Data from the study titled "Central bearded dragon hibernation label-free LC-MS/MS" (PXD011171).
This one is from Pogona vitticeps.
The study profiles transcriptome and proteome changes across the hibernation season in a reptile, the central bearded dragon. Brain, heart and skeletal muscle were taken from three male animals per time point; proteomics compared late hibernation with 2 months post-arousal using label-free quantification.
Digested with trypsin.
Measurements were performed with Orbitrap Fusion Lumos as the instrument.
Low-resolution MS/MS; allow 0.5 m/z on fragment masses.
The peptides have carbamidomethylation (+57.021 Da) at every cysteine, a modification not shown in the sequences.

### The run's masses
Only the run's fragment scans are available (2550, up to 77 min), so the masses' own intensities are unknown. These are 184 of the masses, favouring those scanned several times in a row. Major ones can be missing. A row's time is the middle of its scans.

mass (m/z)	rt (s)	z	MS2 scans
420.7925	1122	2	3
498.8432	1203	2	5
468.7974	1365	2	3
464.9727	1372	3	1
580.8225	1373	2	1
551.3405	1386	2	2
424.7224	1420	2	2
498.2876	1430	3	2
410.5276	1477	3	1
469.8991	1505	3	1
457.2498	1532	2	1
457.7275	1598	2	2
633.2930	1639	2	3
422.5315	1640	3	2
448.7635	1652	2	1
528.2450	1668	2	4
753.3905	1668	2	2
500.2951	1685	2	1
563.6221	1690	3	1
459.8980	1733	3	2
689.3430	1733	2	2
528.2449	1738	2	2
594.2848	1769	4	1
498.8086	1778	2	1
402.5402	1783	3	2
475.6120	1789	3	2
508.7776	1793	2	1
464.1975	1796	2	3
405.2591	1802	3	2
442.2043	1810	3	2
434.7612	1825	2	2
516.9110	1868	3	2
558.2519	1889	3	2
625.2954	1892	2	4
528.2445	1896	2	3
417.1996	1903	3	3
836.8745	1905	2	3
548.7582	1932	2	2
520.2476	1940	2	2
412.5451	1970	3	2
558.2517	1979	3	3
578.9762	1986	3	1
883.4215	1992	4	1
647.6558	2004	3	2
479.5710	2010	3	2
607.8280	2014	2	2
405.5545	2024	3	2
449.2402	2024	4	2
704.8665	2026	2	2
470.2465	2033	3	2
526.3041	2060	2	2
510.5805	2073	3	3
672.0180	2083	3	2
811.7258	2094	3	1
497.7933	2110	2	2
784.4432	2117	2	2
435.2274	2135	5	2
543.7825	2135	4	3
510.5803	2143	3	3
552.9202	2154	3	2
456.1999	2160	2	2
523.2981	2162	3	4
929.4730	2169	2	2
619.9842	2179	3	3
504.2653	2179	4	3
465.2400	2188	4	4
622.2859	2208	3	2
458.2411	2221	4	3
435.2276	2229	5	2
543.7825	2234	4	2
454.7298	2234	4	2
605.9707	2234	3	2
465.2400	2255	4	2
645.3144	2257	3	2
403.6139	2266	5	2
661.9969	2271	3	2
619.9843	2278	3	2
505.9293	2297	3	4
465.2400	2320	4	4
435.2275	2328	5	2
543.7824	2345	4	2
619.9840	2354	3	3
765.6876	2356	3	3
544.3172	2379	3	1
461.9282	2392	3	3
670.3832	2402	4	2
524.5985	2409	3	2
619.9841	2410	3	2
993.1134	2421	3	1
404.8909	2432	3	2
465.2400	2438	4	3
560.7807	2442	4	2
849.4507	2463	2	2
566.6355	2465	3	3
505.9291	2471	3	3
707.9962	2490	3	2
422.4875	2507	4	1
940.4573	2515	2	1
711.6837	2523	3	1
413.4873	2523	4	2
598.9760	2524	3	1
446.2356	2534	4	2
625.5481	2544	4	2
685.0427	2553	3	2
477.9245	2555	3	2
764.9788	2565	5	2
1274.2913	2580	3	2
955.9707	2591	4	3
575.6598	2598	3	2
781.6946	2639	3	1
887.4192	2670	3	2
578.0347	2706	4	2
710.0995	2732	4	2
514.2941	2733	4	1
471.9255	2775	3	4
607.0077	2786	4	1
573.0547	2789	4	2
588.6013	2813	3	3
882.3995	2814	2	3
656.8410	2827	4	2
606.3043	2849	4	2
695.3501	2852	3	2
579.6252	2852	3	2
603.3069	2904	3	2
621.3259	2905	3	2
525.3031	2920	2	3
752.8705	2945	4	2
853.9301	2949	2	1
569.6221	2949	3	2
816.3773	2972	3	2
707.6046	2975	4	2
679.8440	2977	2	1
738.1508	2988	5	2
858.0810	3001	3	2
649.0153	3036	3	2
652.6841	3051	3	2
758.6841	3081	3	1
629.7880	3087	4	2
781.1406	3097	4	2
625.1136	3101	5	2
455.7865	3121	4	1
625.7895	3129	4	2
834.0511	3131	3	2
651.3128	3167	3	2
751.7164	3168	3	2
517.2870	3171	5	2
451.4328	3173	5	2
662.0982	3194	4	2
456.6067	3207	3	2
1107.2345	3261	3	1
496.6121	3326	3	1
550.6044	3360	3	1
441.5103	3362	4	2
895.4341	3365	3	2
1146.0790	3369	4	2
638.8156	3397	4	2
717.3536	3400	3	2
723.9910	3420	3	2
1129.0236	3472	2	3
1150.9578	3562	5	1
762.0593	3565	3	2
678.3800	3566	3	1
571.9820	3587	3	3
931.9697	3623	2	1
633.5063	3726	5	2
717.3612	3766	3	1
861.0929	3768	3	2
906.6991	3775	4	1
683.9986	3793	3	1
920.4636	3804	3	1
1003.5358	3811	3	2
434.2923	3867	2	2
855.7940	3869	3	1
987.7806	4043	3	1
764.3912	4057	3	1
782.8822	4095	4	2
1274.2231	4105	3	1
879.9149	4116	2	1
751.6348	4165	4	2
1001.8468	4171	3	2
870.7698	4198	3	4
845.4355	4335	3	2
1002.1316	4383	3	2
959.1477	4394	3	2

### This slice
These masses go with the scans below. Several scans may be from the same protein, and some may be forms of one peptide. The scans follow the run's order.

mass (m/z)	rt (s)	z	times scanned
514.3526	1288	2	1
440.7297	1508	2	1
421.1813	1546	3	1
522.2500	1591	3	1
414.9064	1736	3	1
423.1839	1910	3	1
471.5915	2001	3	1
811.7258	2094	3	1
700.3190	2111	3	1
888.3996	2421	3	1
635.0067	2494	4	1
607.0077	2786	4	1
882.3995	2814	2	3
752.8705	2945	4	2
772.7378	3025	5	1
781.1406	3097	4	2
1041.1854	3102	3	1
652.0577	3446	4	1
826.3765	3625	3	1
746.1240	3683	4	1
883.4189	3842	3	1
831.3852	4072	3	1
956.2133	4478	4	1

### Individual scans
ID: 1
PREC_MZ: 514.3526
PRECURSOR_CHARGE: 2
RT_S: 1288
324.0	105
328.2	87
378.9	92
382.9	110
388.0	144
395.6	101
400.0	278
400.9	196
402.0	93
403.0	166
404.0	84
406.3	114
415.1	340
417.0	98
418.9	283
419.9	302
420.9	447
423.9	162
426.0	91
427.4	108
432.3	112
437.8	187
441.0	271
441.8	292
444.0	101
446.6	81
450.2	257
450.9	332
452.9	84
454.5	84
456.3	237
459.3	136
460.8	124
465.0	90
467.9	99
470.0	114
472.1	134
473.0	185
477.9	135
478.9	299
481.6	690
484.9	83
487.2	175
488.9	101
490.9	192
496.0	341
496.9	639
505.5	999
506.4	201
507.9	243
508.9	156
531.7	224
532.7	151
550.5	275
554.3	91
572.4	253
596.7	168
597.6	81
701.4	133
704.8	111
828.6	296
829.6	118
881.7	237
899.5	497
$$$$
Labelled peaks: -
Assignment: no peptide assigned

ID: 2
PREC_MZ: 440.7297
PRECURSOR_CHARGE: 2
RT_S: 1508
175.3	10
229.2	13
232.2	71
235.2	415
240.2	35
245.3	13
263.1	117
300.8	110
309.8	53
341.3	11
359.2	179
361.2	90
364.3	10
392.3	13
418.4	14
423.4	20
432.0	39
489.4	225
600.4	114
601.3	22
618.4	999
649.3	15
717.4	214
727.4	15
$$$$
Labelled peaks: y2 = 232.2 | a2 = 235.2 | b2 = 263.1 | y5-H2O(2+) = 300.8 | y5(2+) = 309.8 | y6(2+) = 359.2 | y3 = 361.2 | b3 = 392.3 | prec-H2O(2+) = 432.0 | y4 = 489.4 | y5-H2O = 600.4 | y5 = 618.4 | y6 = 717.4
Assignment: YVEKEGR 99%
From: Four and a half LIM domains protein 1 (FHL1, A0A6J0V5X6)

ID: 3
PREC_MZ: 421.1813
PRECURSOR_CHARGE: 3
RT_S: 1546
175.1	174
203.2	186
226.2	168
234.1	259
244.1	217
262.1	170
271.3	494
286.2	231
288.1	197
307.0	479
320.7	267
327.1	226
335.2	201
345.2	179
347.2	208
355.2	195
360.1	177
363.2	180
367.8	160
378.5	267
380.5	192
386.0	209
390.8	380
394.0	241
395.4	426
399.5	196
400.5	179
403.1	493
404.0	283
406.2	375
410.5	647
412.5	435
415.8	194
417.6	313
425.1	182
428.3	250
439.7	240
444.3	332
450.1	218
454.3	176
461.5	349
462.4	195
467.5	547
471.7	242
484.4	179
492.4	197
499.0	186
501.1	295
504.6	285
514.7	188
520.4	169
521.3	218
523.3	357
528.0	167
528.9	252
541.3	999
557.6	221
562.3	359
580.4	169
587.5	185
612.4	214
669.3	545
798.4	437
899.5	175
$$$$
Labelled peaks: a2 = 234.1 | b2 = 262.1 | y4(2+) = 271.3 | b5-H2O(2+) = 288.1 | y2 or y5(2+) = 307.0 | a3 or y6(2+) = 335.2 | b3-H2O = 345.2 | b3 = 363.2 | y3 = 444.3 | y4-H2O = 523.3 | y4 = 541.3 | y5 = 612.4 | y6 = 669.3 | y7 = 798.4 | y8 = 899.5
Assignment: CTTTEGAPHCK 99%
From: Four and a half LIM domains protein 1 (FHL1, A0A6J0V5X6)

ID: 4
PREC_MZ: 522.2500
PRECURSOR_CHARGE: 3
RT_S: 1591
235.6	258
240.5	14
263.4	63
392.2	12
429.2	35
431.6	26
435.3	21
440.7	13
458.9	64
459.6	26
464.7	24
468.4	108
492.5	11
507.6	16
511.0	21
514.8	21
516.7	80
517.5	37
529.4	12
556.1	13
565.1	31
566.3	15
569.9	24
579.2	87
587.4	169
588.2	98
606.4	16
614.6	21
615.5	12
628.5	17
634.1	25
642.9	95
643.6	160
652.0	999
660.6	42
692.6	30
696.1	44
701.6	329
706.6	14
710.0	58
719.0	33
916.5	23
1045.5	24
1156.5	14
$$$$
Against scan 2, the neutral mass is about 684.28 Da heavier. The peaks in common include scan 2's b2 and b3. Moved by the same mass, divided by the ion's charge: that scan's y2 to 916.5 (y7 here), y3 to 1045.5 (y8 here), y5(2+) to 652.0 (y10(2+) here), y6(2+) to 701.6 (y11(2+) here).
Labelled peaks: b2 = 263.4 | b3 = 392.2 | y7(2+) = 458.9 | y9-NH3(2+) = 579.2 | y9(2+) = 587.4 | y10-H2O(2+) = 642.9 | y10-NH3(2+) = 643.6 | y10(2+) = 652.0 | b10(2+) = 660.6 | y11(2+) = 701.6 | b11(2+) = 710.0 | y7 = 916.5 | y8 = 1045.5
Assignment: YVEKEGRHCCVK 99%
From: Four and a half LIM domains protein 1 (FHL1, A0A6J0V5X6)

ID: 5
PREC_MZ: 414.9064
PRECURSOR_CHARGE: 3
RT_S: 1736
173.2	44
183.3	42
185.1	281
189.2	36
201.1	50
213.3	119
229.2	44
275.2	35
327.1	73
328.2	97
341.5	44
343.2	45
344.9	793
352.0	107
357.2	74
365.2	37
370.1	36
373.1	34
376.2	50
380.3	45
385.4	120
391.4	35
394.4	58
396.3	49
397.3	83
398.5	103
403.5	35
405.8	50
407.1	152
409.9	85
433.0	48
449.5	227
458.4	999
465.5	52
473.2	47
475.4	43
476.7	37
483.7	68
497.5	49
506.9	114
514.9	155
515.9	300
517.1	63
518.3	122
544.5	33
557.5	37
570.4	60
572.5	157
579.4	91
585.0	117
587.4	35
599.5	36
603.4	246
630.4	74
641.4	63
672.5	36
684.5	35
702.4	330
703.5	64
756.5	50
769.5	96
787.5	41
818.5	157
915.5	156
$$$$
Labelled peaks: a2 = 185.1 | b2 = 213.3 | y2 = 275.2 | b3 = 328.2 | a4 = 397.3 | y8(2+) = 409.9 | y9-H2O(2+) = 449.5 | y9(2+) = 458.4 | y10-H2O(2+) = 506.9 | y10(2+) = 515.9 | y5 = 518.3 | y11(2+) = 572.5 | y8 = 818.5 | y9 = 915.5
Assignment: VLDPDGKGSVKK 99%
From: Myosin regulatory light chain 11 (MYL11, A0A6J0V8L8)

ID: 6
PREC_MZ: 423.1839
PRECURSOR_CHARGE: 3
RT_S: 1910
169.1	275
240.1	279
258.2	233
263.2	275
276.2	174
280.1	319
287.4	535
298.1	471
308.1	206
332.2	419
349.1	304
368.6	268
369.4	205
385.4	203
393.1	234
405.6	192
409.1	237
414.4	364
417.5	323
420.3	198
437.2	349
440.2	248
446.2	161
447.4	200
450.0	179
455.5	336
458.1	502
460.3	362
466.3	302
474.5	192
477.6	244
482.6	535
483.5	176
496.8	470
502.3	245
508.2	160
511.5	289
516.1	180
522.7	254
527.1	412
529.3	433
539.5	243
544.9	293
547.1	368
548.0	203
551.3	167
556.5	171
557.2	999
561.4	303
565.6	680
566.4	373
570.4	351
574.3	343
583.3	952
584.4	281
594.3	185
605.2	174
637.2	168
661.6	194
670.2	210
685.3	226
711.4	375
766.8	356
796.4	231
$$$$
Labelled peaks: y2-H2O = 258.2 | y2 = 276.2 | b2-H2O = 280.1 | b2 = 298.1 | prec-H2O(3+) = 417.5 | b3-H2O = 440.2 | b3 = 458.1 | b7(2+) = 496.8 | b4 = 557.2 | b8(2+) = 561.4 | y4 = 583.3 | y4 isotope = 584.4 | b5 = 685.3 | y5 = 711.4
Assignment: HCCVKCFEK 99%
From: Four and a half LIM domains protein 1 (FHL1, A0A6J0V5X6)

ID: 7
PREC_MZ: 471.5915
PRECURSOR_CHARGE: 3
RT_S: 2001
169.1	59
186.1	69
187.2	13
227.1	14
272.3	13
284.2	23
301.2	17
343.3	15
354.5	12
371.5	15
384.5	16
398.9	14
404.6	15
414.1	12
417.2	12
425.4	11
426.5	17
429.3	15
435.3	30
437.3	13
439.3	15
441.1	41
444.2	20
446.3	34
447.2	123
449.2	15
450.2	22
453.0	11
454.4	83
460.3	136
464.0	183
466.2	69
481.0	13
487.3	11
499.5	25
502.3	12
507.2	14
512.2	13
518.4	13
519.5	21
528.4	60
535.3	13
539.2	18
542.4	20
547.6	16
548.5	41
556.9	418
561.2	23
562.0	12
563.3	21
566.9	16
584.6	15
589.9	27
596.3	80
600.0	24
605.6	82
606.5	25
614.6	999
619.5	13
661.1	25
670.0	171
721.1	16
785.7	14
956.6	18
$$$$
Labelled peaks: b2-NH3 = 169.1 | b2 = 186.1 | b3-NH3 = 284.2 | y7(2+) = 435.3 | y8(2+) = 464.0 | y9-H2O(2+) = 519.5 | y9(2+) = 528.4 | y10(2+) = 556.9 | y11-H2O(2+) or y11-NH3(2+) = 605.6 | y11(2+) = 614.6
Assignment: GQDGEGTLRKVPR 99%
From: Transcription intermediary factor 1-beta isoform X1 (TRIM28, A0A6J0VHL3)

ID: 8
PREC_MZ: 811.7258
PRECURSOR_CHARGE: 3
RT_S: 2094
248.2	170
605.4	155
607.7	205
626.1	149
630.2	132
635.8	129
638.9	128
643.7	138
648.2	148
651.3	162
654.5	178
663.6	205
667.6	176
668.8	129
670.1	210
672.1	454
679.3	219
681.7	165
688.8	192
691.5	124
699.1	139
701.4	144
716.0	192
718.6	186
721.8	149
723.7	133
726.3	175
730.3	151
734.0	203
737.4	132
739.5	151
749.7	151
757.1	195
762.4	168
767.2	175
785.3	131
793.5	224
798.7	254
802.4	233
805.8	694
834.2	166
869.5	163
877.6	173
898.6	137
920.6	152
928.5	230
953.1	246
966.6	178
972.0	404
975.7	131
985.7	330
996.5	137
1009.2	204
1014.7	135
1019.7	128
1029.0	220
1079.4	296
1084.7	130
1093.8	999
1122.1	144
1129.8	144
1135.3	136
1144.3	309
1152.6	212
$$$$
Labelled peaks: y2 = 248.2 | b12(2+) = 605.4 | y12(2+) = 648.2 | b14(2+) = 734.0 | y7 = 767.2 | b7-H2O = 793.5 | b15(2+) = 798.7 | prec-H2O(3+) = 805.8 | b16(2+) = 834.2 | b17(2+) = 877.6 | b19(2+) = 985.7 | b9 = 996.5 | b20(2+) = 1029.0 | b21(2+) = 1093.8 | b22(2+) = 1144.3
Assignment: RRVQEAAQGAAAQEEASSESETK 99%
From: Small ribosomal subunit protein bS16m (MRPS16, A0A6J0UUQ6)

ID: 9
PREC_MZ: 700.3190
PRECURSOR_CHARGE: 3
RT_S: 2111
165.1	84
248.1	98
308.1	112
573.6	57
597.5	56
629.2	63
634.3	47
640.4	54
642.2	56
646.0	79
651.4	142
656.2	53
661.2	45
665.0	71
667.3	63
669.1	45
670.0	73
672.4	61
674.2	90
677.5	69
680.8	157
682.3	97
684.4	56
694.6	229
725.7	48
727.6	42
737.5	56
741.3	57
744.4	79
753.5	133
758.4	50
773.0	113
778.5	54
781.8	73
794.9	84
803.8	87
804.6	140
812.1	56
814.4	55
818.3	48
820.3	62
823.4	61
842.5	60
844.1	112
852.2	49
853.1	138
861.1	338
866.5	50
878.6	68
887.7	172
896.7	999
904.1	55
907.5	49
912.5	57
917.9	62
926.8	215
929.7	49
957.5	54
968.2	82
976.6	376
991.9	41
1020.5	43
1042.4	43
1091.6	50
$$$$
Labelled peaks: y2 = 248.1 | b2 = 308.1 | y10(2+) = 573.6 | y17(3+) = 651.4 | prec-H2O(3+) = 694.6 | y13(2+) = 753.5 | y14-H2O(2+) = 794.9 | y14(2+) = 803.8 | y15(2+) = 861.1 | y16-H2O(2+) = 887.7 | y16(2+) = 896.7 | b16(2+) = 926.8 | b17-H2O(2+) or y17-NH3(2+) = 968.2 | y17(2+) = 976.6
Assignment: FCANTCAECRKPIGADTK 90%
From: Four and a half LIM domains protein 1 (FHL1, A0A6J0V5X6)

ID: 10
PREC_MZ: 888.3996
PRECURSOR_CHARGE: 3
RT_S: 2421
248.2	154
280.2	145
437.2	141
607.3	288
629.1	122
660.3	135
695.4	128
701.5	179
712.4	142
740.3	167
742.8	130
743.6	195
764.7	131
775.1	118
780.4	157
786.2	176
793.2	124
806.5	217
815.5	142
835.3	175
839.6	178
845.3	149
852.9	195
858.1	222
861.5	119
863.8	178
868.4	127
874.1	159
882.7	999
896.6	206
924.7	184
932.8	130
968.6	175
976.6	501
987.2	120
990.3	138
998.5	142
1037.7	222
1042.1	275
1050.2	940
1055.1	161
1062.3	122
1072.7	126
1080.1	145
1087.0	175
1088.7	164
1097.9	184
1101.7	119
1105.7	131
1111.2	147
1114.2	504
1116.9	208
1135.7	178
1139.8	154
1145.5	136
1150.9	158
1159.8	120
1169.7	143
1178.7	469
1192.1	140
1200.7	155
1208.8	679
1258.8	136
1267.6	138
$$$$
Against scan 9, the neutral mass is about 564.24 Da heavier. Shared peaks include that scan's y2, y16(2+) and y17(2+). Moved by the same mass, divided by the ion's charge: that scan's b16(2+) to 1208.8 (b20(2+) here).
Labelled peaks: y2 = 248.2 | a2 = 280.2 | b3 = 437.2 | y7 = 701.5 | b5 = 712.4 | y20(3+) = 786.2 | y21(3+) = 835.3 | prec-H2O(3+) = 882.7 | y16(2+) = 896.6 | y9-NH3 = 968.6 | y17(2+) = 976.6 | y18(2+) = 1050.2 | b17(2+) = 1087.0 | y19(2+) = 1114.2 | y10 = 1145.5 | b19(2+) = 1150.9 | y20(2+) = 1178.7 | b20(2+) = 1208.8
Assignment: CFEKFCANTCAECRKPIGADTK 99%
From: Four and a half LIM domains protein 1 (FHL1, A0A6J0V5X6)

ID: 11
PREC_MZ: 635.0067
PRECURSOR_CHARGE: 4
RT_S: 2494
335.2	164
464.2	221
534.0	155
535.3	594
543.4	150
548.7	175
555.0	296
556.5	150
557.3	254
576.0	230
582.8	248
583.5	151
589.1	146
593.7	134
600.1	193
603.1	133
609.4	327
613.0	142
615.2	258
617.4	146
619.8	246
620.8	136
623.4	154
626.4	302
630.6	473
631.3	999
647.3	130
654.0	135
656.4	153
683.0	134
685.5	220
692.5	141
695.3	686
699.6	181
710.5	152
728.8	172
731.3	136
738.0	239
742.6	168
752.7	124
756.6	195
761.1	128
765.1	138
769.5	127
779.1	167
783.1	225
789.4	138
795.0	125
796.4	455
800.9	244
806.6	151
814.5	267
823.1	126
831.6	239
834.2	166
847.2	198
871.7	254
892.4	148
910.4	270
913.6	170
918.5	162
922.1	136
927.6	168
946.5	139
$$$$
Labelled peaks: y2 = 335.2 | y3 = 464.2 | y4 = 535.3 | b4 = 557.3 | prec-H2O(4+) = 630.6 | b5 = 685.5 | y5 = 695.3 | b11(2+) = 779.1 | y6 = 796.4 | b12(2+) = 814.5 | y13(2+) = 847.2 | b13(2+) = 871.7 | y7 = 910.4 | b14(2+) = 922.1
Assignment: HCCVKCFEKFCANTCAECR 99%
From: Four and a half LIM domains protein 1 (FHL1, A0A6J0V5X6)

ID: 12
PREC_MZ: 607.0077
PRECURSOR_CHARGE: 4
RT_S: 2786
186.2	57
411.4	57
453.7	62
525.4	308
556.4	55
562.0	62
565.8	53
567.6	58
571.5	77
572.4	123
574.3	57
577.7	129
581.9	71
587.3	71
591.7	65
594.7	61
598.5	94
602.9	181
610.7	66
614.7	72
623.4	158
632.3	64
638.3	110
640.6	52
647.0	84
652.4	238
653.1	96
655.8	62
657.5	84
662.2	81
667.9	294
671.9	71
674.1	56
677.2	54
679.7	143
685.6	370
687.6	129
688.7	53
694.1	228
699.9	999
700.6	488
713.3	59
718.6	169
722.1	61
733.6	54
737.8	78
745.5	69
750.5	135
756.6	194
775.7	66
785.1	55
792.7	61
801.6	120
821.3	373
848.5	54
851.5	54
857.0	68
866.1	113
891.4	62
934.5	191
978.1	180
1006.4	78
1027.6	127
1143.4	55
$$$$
Labelled peaks: y8(2+) = 572.4 | y13(3+) = 577.7 | y14(3+) = 623.4 | y15(3+) = 652.4 | y16(3+) = 685.6 | y10-H2O(2+) = 699.9 | y17(3+) = 718.6 | y18(3+) = 756.6 | y12(2+) = 801.6 | y13(2+) = 866.1 | y6 = 891.4 | y14(2+) = 934.5 | y15(2+) = 978.1 | y7 = 1006.4 | y16(2+) = 1027.6 | y8 = 1143.4
Assignment: GTNVVSHEGQSWHDYCFNCK 98%
From: Four and a half LIM domains protein 1 (FHL1, A0A6J0V5X6)

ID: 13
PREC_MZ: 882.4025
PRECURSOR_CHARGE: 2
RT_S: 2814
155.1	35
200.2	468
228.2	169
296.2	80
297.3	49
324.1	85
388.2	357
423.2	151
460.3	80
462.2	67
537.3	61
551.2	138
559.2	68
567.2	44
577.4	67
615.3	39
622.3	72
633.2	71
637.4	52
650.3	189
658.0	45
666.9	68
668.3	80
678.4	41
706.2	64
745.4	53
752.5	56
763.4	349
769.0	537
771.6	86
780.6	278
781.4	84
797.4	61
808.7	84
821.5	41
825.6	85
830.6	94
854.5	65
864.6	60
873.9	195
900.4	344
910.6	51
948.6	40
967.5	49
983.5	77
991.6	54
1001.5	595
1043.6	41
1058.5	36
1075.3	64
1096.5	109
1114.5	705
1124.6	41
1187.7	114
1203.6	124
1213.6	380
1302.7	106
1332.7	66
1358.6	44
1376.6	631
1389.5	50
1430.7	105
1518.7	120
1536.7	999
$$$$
Labelled peaks: a2 = 200.2 | b2 = 228.2 | b3 = 388.2 | y4 = 462.2 | b4 = 551.2 | y5-H2O = 559.2 | y5 = 577.4 | a5 = 622.3 | b5-NH3 = 633.2 | b5 = 650.3 | y6 = 706.2 | b6-H2O = 745.4 | b6 or y7 = 763.4 | y13(2+) = 769.0 | b13-H2O(2+) = 771.6 | b13(2+) = 780.6 | y14(2+) = 825.6 | b7 = 864.6 | y8 = 900.4 | y9 = 1001.5 | b9 = 1058.5 | y10-H2O = 1096.5 | y10 = 1114.5 | b10 = 1187.7 | y11 = 1213.6 | b11 = 1302.7 | y12-H2O = 1358.6 | y12 = 1376.6 | b12 = 1430.7 | y13-H2O = 1518.7 | y13 = 1536.7
Assignment: NICYVITHGEDKEGE 99%
From: Myosin regulatory light chain 11 (MYL11, A0A6J0V8L8)

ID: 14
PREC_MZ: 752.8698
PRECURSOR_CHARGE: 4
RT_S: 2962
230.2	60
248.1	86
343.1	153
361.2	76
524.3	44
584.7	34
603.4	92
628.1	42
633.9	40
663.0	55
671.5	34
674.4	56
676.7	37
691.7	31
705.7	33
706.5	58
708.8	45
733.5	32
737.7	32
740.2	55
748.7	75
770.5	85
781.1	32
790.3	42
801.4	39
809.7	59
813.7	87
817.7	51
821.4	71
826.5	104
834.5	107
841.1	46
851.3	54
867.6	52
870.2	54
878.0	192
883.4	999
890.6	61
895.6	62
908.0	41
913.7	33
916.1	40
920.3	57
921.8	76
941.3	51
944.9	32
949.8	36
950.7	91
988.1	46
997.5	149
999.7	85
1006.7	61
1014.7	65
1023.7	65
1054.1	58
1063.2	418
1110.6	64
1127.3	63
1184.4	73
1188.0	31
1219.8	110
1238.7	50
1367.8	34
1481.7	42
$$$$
Labelled peaks: b2 = 248.1 | b3-H2O = 343.1 | b3 = 361.2 | y5 = 603.4 | y6 = 674.4 | y20(3+) = 813.7 | b14(2+) = 821.4 | y7 = 834.5 | y22(3+) or y14-NH3(2+) = 883.4 | y8 = 997.5 | b17(2+) = 1006.7 | y16(2+) = 1014.7 | y17(2+) = 1063.2 | y18(2+) = 1127.3 | y20(2+) = 1219.8 | y10 = 1238.7 | y12 = 1481.7
Assignment: CSIPLANKPFVYHNEQIYCAPCAKK 99%
From: Four and a half LIM domains protein 1 (FHL1, A0A6J0V5X6)

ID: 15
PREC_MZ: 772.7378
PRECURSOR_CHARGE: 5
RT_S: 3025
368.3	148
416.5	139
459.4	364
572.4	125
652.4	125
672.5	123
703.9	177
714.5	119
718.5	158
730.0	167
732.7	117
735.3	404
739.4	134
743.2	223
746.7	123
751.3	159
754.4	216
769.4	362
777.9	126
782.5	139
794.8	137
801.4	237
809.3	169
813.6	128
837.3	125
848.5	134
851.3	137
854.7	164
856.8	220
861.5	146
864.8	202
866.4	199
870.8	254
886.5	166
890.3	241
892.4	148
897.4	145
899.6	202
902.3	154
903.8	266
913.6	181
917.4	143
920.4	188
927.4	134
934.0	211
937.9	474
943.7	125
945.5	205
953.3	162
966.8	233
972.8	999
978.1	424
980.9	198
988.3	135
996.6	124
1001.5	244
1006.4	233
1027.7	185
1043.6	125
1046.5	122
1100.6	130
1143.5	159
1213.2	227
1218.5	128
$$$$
Against scan 12, the neutral mass is about 1434.65 Da heavier. Shared peaks include scan 12's y7, y8, y8(2+), y15(2+) and y16(2+).
Labelled peaks: b6(2+) = 368.3 | y8(2+) = 572.4 | b13(2+) or y17(3+) = 718.5 | b6 = 735.3 | prec-H2O(5+) = 769.4 | b16(2+) = 854.7 | b8-H2O = 927.4 | b8 = 945.5 | y25(3+) = 972.8 | y15(2+) = 978.1 | y7 = 1006.4 | y16(2+) = 1027.7 | b9 = 1046.5 | y8 = 1143.5 | y20(2+) = 1213.2
Assignment: CSGCRNPITGFGKGTNVVSHEGQSWHDYCFNCK 90%
From: Four and a half LIM domains protein 1 (FHL1, A0A6J0V5X6)

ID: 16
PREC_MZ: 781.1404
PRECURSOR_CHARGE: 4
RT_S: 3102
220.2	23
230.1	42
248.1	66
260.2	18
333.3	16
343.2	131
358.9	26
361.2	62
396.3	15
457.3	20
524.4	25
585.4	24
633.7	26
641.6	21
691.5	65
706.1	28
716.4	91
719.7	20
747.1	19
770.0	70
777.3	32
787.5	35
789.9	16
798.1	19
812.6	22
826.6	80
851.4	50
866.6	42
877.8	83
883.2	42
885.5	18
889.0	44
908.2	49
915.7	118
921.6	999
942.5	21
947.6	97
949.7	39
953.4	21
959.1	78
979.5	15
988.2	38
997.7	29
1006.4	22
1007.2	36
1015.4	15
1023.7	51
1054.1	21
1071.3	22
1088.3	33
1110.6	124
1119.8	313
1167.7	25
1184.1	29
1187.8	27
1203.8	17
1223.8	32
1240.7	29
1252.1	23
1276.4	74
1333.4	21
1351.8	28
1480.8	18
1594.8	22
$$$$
Compared with scan 14, this peptide measures about 113.08 Da heavier. Shared peaks include scan 14's b2 and b3. Moved by the same mass: scan 14's y5 to 716.4 (y6 here), y6 to 787.5 (y7 here), y7 to 947.6 (y8 here), y8 to 1110.6 (y9 here), y10 to 1351.8 (y11 here).
Labelled peaks: a2 = 220.2 | b2 = 248.1 | y2 = 260.2 | b3-H2O = 343.2 | y6(2+) = 358.9 | b3 = 361.2 | y6 = 716.4 | y7 = 787.5 | b14-H2O(2+) = 812.6 | b15-NH3(2+) = 877.8 | y8 = 947.6 | y17(2+) = 1071.3 | b18(2+) = 1088.3 | y9 = 1110.6 | y18(2+) = 1119.8 | y10 = 1223.8 | y20(2+) = 1240.7 | b21(2+) = 1252.1 | y21(2+) = 1276.4 | y11 = 1351.8 | y12 = 1480.8 | y13 = 1594.8
Assignment: CSIPLANKPFVYHNEQIYCAPCAKKL 99%
From: Four and a half LIM domains protein 1 (FHL1, A0A6J0V5X6)

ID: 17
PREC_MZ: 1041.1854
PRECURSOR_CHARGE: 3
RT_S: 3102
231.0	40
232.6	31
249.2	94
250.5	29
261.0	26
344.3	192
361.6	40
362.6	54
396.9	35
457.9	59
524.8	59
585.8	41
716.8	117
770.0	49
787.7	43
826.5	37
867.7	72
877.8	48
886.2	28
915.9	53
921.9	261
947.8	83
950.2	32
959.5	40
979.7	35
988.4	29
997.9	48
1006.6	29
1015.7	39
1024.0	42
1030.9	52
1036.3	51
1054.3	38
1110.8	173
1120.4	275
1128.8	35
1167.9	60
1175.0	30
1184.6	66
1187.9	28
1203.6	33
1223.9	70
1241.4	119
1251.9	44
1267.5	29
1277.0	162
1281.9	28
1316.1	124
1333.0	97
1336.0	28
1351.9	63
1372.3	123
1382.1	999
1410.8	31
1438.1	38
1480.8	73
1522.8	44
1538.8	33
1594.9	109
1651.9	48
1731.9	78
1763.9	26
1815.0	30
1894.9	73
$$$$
Same neutral mass as scan 16, in a different charge state and at about the same time. Recurring here: scan 16's y6, y7, y8, y10, y11, y12 and y13.
Labelled peaks: b3-NH3 = 344.3 | y6 = 716.8 | y7 = 787.7 | b8-NH3 = 867.7 | b15(2+) = 886.2 | y8 = 947.8 | b16(2+) = 950.2 | b17(2+) = 1006.6 | b10 = 1128.8 | y10 = 1223.9 | y22(2+) = 1333.0 | y11 = 1351.9 | y23-H2O(2+) = 1372.3 | y24(2+) = 1438.1 | y12 = 1480.8 | y13 = 1594.9 | y14 = 1731.9 | y15 = 1894.9
Assignment: CSIPLANKPFVYHNEQIYCAPCAKKL 99%
From: Four and a half LIM domains protein 1 (FHL1, A0A6J0V5X6)

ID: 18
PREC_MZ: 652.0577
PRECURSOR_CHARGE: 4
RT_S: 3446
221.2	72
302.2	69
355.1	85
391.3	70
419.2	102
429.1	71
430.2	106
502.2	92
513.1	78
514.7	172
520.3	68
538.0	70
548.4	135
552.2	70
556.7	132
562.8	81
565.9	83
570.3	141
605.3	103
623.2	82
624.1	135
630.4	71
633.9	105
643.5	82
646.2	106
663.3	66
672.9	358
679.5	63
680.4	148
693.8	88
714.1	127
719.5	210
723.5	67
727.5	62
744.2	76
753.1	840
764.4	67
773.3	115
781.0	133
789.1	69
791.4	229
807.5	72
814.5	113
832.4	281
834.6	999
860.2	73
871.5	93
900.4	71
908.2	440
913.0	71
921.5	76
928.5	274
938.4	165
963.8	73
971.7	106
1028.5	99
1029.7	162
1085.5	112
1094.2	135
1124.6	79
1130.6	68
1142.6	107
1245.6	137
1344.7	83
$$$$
Labelled peaks: a2 = 221.2 | b3-H2O = 302.2 | a4 = 391.3 | b4 = 419.2 | a5 = 520.3 | b5 = 548.4 | y9(2+) = 565.9 | y10(2+) = 623.2 | b6 = 663.3 | y11(2+) = 672.9 | y6 = 679.5 | y12(2+) = 753.1 | b7-H2O = 773.3 | b7 = 791.4 | y7 = 807.5 | y13(2+) = 834.6 | y14(2+) = 908.2 | b8-NH3 = 921.5 | b8 = 938.4 | y16(2+) = 1029.7 | y17(2+) = 1094.2 | y10 = 1245.6 | y11 = 1344.7
Assignment: FTAVEDQFYCVDCYKSFVAKK 99%
From: Four and a half LIM domains protein 1 (FHL1, A0A6J0V5X6)

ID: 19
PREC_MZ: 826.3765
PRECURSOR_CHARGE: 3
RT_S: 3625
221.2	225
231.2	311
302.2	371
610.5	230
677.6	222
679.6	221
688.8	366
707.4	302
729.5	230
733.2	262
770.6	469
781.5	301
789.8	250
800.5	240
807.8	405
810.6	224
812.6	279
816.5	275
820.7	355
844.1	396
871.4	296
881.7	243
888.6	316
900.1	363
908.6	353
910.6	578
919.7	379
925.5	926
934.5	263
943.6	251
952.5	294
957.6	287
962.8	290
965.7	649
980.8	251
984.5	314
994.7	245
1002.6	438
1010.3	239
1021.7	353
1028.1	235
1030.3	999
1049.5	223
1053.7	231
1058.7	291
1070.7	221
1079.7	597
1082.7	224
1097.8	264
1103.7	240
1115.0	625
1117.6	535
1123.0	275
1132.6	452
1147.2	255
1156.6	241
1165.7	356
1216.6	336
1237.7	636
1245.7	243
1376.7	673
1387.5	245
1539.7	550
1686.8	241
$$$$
Relative to scan 18, this peptide measures about 128.09 Da lighter. Moved by the same mass, divided by the ion's charge: scan 18's y7 to 679.6 (y6 here), y10 to 1117.6 (y9 here), y11 to 1216.6 (y10 here), y12(2+) to 688.8 (y11(2+) here), y13(2+) to 770.6 (y12(2+) here).
Labelled peaks: a2 = 221.2 | b3-H2O = 302.2 | y6 = 679.6 | y11(2+) = 688.8 | b12-H2O(2+) = 729.5 | y12(2+) = 770.6 | prec-H2O(3+) = 820.7 | y13(2+) = 844.1 | b14(2+) = 900.1 | y15(2+) = 965.7 | y8 = 1002.6 | y16(2+) = 1030.3 | y17-H2O(2+) = 1070.7 | y17(2+) = 1079.7 | y18(2+) = 1115.0 | y9 = 1117.6 | y19-H2O(2+) = 1156.6 | y19(2+) = 1165.7 | y10 = 1216.6 | y11 = 1376.7 | y12 = 1539.7 | y13 = 1686.8
Assignment: FTAVEDQFYCVDCYKSFVAK 99%
From: Four and a half LIM domains protein 1 (FHL1, A0A6J0V5X6)

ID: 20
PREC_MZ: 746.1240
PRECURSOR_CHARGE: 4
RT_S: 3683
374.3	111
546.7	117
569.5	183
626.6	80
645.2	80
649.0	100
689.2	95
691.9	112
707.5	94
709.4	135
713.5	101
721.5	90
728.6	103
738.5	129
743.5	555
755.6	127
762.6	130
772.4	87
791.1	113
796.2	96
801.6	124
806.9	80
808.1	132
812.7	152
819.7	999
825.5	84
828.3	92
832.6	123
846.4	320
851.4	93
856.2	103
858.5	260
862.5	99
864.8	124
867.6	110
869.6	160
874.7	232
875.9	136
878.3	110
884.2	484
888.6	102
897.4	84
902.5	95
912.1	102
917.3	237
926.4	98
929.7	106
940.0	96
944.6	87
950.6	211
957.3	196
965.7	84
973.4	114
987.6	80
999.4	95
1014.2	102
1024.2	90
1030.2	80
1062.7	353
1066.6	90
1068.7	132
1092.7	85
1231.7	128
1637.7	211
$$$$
Labelled peaks: b13(2+) = 721.5 | y13(2+) = 819.7 | b8 = 858.5 | y7-H2O = 888.6 | y16(2+) = 1014.2 | y17(2+) = 1062.7 | y8 = 1066.6 | b10 = 1068.7 | b11 = 1231.7 | y13 = 1637.7
Assignment: FKPGDTVIPLYIPQCGECKFCLNPK 90%
From: S-(hydroxymethyl)glutathione dehydrogenase (LOC110083974, A0A6J0UCX9)

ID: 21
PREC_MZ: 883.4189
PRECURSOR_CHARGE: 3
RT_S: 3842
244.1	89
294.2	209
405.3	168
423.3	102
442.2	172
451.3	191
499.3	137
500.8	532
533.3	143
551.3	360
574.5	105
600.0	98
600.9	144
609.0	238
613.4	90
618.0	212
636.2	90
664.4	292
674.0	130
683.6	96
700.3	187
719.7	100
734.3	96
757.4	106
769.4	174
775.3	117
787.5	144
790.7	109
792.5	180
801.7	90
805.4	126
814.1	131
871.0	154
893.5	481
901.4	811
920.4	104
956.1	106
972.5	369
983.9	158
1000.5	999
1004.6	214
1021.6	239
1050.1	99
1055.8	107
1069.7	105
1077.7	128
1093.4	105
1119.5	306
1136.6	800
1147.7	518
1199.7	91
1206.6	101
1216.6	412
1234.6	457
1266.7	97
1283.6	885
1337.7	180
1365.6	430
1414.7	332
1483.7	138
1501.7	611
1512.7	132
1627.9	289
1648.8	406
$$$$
Labelled peaks: y2 = 294.2 | y3-H2O = 405.3 | y3 = 423.3 | b10(2+) = 451.3 | b5 = 499.3 | b11(2+) = 500.8 | y4-H2O = 533.3 | y4 = 551.3 | b12(2+) = 574.5 | b13-H2O(2+) = 609.0 | b7 = 613.4 | b13(2+) = 618.0 | y5 = 664.4 | b14(2+) = 683.6 | b8 = 700.3 | b9-H2O = 769.4 | b9 = 787.5 | y6 = 792.5 | b16-H2O(2+) = 805.4 | y7 = 893.5 | b10 = 901.4 | a11 = 972.5 | b11 = 1000.5 | y8-NH3 = 1004.6 | y8 = 1021.6 | y9 = 1136.6 | b12 = 1147.7 | b13-H2O = 1216.6 | b13 = 1234.6 | y10-NH3 = 1266.7 | y10 = 1283.6 | b14 = 1365.6 | y11 = 1414.7 | y12-H2O = 1483.7 | y12 = 1501.7 | b15 = 1512.7 | b16 = 1627.9 | y13 = 1648.8
Assignment: RAAAEGGSSNVFSMFDQTQIQEFK 99%
From: Myosin regulatory light chain 11 (MYL11, A0A6J0V8L8)

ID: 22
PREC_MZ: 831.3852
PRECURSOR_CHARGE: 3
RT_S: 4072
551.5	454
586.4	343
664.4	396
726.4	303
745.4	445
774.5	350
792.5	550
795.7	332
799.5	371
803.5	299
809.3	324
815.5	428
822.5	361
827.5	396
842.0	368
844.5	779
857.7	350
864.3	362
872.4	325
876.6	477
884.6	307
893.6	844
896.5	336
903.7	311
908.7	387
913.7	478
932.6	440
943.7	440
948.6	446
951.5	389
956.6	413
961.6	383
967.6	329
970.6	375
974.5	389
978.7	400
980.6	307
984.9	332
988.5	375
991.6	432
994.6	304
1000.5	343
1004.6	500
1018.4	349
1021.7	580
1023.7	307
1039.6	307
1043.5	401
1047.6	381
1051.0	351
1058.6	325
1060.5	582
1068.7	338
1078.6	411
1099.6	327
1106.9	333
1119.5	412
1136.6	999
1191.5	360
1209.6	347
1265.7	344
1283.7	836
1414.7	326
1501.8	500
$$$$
Relative to scan 21, the neutral mass is about 156.10 Da lighter. Shared peaks include scan 21's y5, y6, y7, y8, y9, y10, y11 and y12. Moved by the same mass: that scan's b10 to 745.4 (b9 here), b11 to 844.5 (b10 here), b12 to 991.6 (b11 here), b13 to 1078.6 (b12 here), b14 to 1209.6 (b13 here).
Labelled peaks: y4 = 551.5 | y5 = 664.4 | b9 = 745.4 | y6 = 792.5 | b10 = 844.5 | y7 = 893.6 | b11 = 991.6 | y8 = 1021.7 | b12 = 1078.6 | y9 = 1136.6 | b13 = 1209.6 | y10 = 1283.7 | y11 = 1414.7 | y12 = 1501.8
Assignment: AAAEGGSSNVFSMFDQTQIQEFK 99%
From: Myosin regulatory light chain 11 (MYL11, A0A6J0V8L8)

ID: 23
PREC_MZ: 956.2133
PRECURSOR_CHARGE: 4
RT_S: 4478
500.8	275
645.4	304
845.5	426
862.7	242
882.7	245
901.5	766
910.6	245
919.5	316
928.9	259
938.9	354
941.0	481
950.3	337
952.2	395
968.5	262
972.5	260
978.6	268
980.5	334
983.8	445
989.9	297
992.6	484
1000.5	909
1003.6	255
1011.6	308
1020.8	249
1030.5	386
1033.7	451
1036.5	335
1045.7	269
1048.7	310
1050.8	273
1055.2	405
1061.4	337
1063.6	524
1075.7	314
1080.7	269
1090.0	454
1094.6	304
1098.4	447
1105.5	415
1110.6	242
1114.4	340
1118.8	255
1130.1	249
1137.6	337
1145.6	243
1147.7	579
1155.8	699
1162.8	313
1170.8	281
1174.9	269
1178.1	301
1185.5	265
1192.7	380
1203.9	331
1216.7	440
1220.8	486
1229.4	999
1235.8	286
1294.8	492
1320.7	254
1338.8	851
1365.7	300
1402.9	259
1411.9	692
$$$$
Against scan 21, this peptide measures about 1173.59 Da heavier. Recurring here: scan 21's b10, b11, b11(2+), b12 and b14.
Labelled peaks: b11(2+) = 500.8 | y5 = 645.4 | y7 = 845.5 | b10 = 901.5 | b18(2+) = 928.9 | a11 = 972.5 | y8 = 992.6 | b11 = 1000.5 | y9-H2O = 1045.7 | y9 = 1063.6 | y18(2+) = 1098.4 | b12 = 1147.7 | y19(2+) = 1155.8 | b22(2+) = 1178.1 | y10 = 1192.7 | y20(2+) = 1229.4 | y21(2+) = 1294.8 | y11 = 1320.7 | b14 = 1365.7 | y23-H2O(2+) = 1402.9 | y23(2+) = 1411.9
Assignment: RAAAEGGSSNVFSMFDQTQIQEFKEAFTVIDQNR 99%
From: Myosin regulatory light chain 11 (MYL11, A0A6J0V8L8)

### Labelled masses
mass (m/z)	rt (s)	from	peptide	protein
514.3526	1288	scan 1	unlabelled	-
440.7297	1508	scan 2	YVEKEGR	FHL1
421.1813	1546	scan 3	CTTTEGAPHCK	FHL1
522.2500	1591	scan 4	YVEKEGRHCCVK	FHL1
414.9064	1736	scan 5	VLDPDGKGSVKK	MYL11
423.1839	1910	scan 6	HCCVKCFEK	FHL1
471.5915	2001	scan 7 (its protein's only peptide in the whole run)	GQDGEGTLRKVPR	TRIM28 (rests on one peptide)
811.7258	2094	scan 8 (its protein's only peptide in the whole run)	RRVQEAAQGAAAQEEASSESETK	MRPS16 (rests on one peptide)
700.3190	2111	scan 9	FCANTCAECRKPIGADTK	FHL1
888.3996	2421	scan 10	CFEKFCANTCAECRKPIGADTK	FHL1
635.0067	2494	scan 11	HCCVKCFEKFCANTCAECR	FHL1
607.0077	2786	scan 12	GTNVVSHEGQSWHDYCFNCK	FHL1
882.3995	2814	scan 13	NICYVITHGEDKEGE	MYL11
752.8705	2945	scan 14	CSIPLANKPFVYHNEQIYCAPCAKK	FHL1
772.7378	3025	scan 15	CSGCRNPITGFGKGTNVVSHEGQSWHDYCFNCK	FHL1
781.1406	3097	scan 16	CSIPLANKPFVYHNEQIYCAPCAKKL	FHL1
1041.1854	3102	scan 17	CSIPLANKPFVYHNEQIYCAPCAKKL	FHL1
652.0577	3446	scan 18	FTAVEDQFYCVDCYKSFVAKK	FHL1
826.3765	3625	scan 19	FTAVEDQFYCVDCYKSFVAK	FHL1
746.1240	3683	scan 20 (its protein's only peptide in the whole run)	FKPGDTVIPLYIPQCGECKFCLNPK	S-(hydroxymethyl)glutathione dehydrogenase (A0A6J0UCX9) (rests on one peptide)
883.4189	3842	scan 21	RAAAEGGSSNVFSMFDQTQIQEFK	MYL11
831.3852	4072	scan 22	AAAEGGSSNVFSMFDQTQIQEFK	MYL11
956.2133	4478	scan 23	RAAAEGGSSNVFSMFDQTQIQEFKEAFTVIDQNR	MYL11

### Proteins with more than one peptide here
- Scans 2, 3, 4, 6, 9, 10, 11, 12, 14, 15, 16, 17, 18 and 19: 13 peptides of Four and a half LIM domains protein 1 (FHL1, A0A6J0V5X6). These scans cover residues 35-68, 109-119, 217-270 and 272-297 of its 297 residues.
- Scans 5, 13, 21, 22 and 23: 5 peptides of Myosin regulatory light chain 11 (MYL11, A0A6J0V8L8). These scans cover residues 9-42, 107-118 and 156-170 of its 170 residues.